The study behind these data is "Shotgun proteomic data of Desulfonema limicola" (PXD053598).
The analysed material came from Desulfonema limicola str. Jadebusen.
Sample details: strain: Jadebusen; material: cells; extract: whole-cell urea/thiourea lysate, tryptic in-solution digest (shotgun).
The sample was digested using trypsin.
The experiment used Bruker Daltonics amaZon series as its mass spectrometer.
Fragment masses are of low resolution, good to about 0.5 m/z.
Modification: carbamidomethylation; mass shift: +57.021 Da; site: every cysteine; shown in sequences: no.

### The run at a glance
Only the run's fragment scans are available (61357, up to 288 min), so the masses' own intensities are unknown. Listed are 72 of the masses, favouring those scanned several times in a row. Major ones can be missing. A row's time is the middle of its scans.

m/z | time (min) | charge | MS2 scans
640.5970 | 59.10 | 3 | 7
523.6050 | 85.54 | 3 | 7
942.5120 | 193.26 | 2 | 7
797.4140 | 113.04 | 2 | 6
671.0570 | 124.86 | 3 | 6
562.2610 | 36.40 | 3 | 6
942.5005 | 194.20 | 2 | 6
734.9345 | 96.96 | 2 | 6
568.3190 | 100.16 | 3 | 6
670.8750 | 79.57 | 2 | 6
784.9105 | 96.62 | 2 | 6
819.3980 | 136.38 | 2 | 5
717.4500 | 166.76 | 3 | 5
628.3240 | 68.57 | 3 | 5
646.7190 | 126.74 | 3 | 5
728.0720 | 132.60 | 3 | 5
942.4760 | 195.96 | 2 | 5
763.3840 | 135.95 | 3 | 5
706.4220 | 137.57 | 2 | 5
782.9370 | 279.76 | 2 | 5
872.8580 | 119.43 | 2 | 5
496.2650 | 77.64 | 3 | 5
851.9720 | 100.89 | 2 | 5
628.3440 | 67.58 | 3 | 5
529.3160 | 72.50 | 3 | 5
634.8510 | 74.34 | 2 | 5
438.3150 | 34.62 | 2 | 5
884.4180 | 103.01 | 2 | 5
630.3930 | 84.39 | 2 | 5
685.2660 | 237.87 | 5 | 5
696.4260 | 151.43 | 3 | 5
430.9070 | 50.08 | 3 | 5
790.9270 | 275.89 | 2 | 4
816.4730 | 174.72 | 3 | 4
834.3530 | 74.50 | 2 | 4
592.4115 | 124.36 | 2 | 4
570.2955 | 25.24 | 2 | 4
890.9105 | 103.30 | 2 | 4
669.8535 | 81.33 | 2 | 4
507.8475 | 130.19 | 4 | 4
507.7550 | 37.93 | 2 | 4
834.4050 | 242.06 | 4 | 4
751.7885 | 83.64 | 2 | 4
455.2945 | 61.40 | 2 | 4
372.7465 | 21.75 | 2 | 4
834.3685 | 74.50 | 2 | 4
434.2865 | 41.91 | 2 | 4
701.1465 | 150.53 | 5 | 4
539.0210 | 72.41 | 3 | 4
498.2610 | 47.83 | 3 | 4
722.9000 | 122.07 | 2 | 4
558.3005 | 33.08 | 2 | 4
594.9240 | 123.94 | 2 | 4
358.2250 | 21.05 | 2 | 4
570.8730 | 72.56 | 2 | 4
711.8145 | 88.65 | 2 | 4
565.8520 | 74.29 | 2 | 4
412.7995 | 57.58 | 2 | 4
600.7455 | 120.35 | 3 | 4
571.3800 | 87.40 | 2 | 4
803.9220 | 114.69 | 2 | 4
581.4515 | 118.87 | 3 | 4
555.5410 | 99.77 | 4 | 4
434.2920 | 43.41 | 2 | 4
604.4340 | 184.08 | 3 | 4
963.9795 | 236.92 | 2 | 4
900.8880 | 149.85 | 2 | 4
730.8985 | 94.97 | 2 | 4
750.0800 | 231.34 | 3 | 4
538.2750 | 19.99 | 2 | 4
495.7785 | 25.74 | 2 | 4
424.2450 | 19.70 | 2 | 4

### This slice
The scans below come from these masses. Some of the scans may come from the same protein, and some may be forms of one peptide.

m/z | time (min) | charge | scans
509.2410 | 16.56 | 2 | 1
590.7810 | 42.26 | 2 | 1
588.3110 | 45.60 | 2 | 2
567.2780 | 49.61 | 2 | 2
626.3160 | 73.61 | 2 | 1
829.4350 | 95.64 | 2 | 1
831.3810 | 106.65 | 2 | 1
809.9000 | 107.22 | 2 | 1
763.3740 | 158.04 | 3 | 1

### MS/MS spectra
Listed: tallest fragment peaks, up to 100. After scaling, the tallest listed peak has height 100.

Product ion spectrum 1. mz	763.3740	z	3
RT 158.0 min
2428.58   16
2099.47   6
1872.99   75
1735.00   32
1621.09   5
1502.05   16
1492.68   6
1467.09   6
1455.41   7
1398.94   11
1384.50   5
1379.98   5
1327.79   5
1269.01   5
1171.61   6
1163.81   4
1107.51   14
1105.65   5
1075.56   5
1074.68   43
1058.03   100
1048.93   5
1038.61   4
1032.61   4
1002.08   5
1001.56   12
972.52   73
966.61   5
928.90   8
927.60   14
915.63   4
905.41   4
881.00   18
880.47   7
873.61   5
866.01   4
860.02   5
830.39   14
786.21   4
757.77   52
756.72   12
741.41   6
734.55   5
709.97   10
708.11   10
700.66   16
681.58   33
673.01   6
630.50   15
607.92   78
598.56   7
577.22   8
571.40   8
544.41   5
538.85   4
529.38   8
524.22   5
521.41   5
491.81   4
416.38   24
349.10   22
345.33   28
Peptide candidates:
1. DHGMIPLYFPEDDQTLAGIR [90%]
Ion assignments: 345.33: y3 | 416.38: y4 | 529.38: y5 | 630.50: y6 | 873.61: y8 | 607.92: y11 2+ | 681.58: y12 2+ | 1735.00: y15 | 927.60: b8 | 1074.68: b9 | 1171.61: b10 | 708.11: b12 2+ | 880.47: b15 2+ | 1872.99: b16 | 972.52: b17 2+ | 915.63: y16-H2O 2+ | 577.22: b10-H2O 2+ | 757.77: p-H2O 3+ | 1075.56: b9 iso1

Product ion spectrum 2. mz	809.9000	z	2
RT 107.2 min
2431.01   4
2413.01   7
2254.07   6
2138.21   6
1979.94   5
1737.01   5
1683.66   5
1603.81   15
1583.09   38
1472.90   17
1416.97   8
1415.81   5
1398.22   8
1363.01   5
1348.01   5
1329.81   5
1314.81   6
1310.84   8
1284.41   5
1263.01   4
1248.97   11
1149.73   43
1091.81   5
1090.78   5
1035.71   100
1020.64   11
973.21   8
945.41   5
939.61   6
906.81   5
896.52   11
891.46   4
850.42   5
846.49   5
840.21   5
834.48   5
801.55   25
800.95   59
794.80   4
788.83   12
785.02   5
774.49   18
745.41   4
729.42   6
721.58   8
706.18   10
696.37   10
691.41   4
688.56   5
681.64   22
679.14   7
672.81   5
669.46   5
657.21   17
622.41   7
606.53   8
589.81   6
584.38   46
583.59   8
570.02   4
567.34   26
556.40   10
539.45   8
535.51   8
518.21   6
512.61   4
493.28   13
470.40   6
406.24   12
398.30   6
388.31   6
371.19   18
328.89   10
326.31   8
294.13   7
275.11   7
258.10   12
Peptide candidates:
1. AWIVNPGASTQAEFK [99%]
Ion assignments: 294.13: y2 | 622.41: y5 | 1035.71: y10 | 1149.73: y11 | 1248.97: y12 | 774.49: y14 2+ | 258.10: b2 | 371.19: b3 | 470.40: b4 | 584.38: b5 | 896.52: b9 | 1472.90: b14 | 567.34: b5-NH3 | 721.58: b7-NH3 | 556.40: a5 | 681.64: b6 or y13 2+ | 800.95: p-H2O 2+

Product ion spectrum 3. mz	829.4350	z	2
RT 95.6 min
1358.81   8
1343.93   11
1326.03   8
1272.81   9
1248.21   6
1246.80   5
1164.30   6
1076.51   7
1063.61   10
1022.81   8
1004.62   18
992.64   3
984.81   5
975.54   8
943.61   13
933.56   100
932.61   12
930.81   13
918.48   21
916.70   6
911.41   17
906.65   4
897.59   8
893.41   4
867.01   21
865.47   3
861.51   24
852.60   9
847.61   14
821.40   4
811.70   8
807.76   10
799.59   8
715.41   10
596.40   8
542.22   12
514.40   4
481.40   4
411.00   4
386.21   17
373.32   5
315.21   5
Peptide candidates:
1. GPSAVALSYDDPVAPAK [90%]
Ion assignments: 315.21: y3 | 386.21: y4 | 975.54: y9 | 1246.80: y12 | 596.40: b7 | 1076.51: b11 | 1272.81: b13 | 1343.93: b14 | 943.61: b10-H2O | 933.56: a10

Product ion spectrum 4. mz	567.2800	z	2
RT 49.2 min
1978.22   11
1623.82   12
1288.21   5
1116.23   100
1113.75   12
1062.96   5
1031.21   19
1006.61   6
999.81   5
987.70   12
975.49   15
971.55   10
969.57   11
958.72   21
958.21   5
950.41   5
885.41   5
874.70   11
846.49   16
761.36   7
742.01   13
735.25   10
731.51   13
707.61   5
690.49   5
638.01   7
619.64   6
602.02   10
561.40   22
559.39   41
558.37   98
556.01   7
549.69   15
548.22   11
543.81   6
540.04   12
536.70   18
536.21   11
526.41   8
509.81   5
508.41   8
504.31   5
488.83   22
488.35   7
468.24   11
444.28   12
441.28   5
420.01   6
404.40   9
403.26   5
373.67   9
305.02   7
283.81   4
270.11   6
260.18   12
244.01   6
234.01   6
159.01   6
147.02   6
Peptide candidates:
1. ASEDTDAALIK [99%]
Ion assignments: 147.02: y1 | 444.28: y4 | 731.51: y7 | 846.49: y8 | 975.49: y9 | 488.35: y9 2+ | 159.01: b2 | 403.26: b4 | 504.31: b5 | 690.49: b7 | 761.36: b8 | 874.70: b9 | 987.70: b10 | 270.11: b3-H2O | 969.57: b10-H2O | 260.18: y2 or a3 | 558.37: p-H2O 2+

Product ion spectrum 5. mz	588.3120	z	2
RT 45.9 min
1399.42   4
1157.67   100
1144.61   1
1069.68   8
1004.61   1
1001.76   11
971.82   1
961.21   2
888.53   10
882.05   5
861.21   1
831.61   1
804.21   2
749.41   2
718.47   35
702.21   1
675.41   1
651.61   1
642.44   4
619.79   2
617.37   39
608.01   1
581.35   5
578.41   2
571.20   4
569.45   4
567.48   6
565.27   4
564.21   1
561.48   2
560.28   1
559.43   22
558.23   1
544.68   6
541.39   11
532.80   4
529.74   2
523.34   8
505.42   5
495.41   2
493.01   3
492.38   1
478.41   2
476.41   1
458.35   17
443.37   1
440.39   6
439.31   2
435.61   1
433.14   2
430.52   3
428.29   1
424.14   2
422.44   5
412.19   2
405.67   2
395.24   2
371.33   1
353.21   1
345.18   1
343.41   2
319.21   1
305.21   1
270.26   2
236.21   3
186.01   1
Peptide candidates:
1. SSLGLTPSNDGK [99%]
Ion assignments: 617.37: y6 | 718.47: y7 | 888.53: y9 | 1001.76: y10 | 458.35: b5 | 559.43: b6 | 440.39: b5-H2O | 541.39: b6-H2O | 560.28: b6 iso1

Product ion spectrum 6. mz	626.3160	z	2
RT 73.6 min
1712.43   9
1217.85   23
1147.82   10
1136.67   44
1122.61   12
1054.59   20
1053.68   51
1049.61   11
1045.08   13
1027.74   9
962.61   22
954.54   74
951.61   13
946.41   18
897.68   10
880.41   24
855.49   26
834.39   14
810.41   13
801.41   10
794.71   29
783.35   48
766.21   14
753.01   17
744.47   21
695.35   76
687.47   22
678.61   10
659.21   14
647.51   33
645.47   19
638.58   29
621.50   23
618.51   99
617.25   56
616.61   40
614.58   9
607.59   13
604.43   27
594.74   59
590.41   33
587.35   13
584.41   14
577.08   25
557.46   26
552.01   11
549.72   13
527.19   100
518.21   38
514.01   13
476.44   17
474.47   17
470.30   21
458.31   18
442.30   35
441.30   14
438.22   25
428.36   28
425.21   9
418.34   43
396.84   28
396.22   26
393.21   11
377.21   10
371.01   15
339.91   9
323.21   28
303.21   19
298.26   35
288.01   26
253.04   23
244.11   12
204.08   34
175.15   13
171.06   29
Peptide candidates:
1. VVVVCGYGDVGK [99%]
Ion assignments: 204.08: y2 | 303.21: y3 | 418.34: y4 | 638.58: y6 | 695.35: y7 | 855.49: y8 | 428.36: y8 2+ | 954.54: y9 | 1053.68: y10 | 527.19: y10 2+ | 577.08: y11 2+ | 298.26: b3 | 557.46: b5 | 614.58: b6 | 834.39: b8 | 458.31: y5-NH3 | 171.06: a2 | 617.25: p-H2O 2+ | 1054.59: y10 iso1

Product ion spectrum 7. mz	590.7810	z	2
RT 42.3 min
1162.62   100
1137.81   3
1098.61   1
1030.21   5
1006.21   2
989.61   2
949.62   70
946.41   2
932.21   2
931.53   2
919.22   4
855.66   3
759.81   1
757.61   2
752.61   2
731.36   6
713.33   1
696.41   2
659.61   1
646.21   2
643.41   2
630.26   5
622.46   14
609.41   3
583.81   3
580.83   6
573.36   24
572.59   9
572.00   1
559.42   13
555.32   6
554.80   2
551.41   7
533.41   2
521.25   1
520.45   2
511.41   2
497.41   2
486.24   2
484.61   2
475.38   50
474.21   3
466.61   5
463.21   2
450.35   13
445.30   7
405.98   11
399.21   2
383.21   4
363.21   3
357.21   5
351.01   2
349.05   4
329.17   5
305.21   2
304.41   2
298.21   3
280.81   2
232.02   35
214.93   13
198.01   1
Peptide candidates:
1. ACPTEATFQR [95%]
Ion assignments: 450.35: y3 | 551.41: y4 | 622.46: y5 | 949.62: y8 | 475.38: y8 2+ | 555.32: y9 2+ | 232.02: b2 | 329.17: b3 | 559.42: b5 | 630.26: b6 | 731.36: b7 | 931.53: y8-H2O

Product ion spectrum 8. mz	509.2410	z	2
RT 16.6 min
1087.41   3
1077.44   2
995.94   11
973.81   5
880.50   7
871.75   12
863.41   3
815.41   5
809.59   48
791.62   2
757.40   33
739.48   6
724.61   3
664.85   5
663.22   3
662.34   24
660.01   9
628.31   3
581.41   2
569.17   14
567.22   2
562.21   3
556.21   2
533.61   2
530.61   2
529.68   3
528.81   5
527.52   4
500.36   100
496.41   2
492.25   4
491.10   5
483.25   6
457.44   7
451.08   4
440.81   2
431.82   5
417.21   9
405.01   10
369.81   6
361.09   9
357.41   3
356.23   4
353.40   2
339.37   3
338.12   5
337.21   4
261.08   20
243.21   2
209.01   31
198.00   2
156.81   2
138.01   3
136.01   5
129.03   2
Peptide candidates:
1. HAFTGNENK [99%]
Ion assignments: 261.08: y2 | 662.34: y6 | 809.59: y7 | 880.50: y8 | 440.81: y8 2+ | 209.01: b2 | 356.23: b3 | 457.44: b4 | 628.31: b6 | 757.40: b7 | 243.21: y2-H2O | 863.41: y8-NH3 | 338.12: b3-H2O | 496.41: b5-H2O | 739.48: b7-H2O | 500.36: p-H2O 2+ | 663.22: y6 iso1

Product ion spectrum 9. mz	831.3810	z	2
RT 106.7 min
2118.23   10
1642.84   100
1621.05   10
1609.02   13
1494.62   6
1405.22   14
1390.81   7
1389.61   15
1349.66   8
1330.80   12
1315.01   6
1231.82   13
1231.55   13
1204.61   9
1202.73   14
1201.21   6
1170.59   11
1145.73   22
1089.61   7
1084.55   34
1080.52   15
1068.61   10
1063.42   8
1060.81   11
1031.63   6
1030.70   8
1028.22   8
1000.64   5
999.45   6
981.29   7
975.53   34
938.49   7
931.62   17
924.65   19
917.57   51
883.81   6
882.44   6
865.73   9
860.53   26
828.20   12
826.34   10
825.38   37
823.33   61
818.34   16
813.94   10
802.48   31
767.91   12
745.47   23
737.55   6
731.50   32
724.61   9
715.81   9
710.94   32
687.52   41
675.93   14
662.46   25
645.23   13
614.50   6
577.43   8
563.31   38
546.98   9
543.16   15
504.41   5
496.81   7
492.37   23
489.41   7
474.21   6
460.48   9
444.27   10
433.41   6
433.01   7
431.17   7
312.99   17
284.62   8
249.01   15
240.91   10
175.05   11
Peptide candidates:
1. GAIAFGDLDDPNSDVR [99%]
Ion assignments: 175.05: y1 | 687.52: y6 | 802.48: y7 | 917.57: y8 | 1030.70: y9 | 1145.73: y10 | 1202.73: y11 | 1349.66: y12 | 710.94: y13 2+ | 460.48: b5 | 745.47: b8 | 860.53: b9 | 975.53: b10 | 614.50: b7-H2O | 489.41: a6 | 823.33: p-NH3 2+ | 1031.63: y9 iso1

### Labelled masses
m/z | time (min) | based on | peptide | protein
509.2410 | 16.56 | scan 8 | HAFTGNENK | dsrO
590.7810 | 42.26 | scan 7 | ACPTEATFQR | dsrO
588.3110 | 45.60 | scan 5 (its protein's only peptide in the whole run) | SSLGLTPSNDGK | frr (rests on one peptide)
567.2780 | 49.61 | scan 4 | ASEDTDAALIK | rplJ
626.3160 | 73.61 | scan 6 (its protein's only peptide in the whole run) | VVVVCGYGDVGK | ahcY2 (rests on one peptide)
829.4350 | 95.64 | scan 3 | GPSAVALSYDDPVAPAK | rplJ
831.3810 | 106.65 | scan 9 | GAIAFGDLDDPNSDVR | dsrO
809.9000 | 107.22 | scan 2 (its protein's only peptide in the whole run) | AWIVNPGASTQAEFK | WD40-like repeat-containing (A0A975BCA5) (rests on one peptide)
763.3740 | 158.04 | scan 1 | DHGMIPLYFPEDDQTLAGIR | Trimethylamine methyltransferase (A0A975BC13)

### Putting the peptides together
- Scans 3 and 4: 2 peptides of Large ribosomal subunit protein uL10 (rplJ, A0A975B4Y0). These scans cover residues 61-71 and 76-92 of its 173 residues.
- Scans 7, 8 and 9: 3 peptides of Redox complex linked to DsrAB, iron-sulfur binding subunit (dsrO, A0A975GJN4). These scans cover residues 101-109, 135-144 and 221-236 of its 261 residues.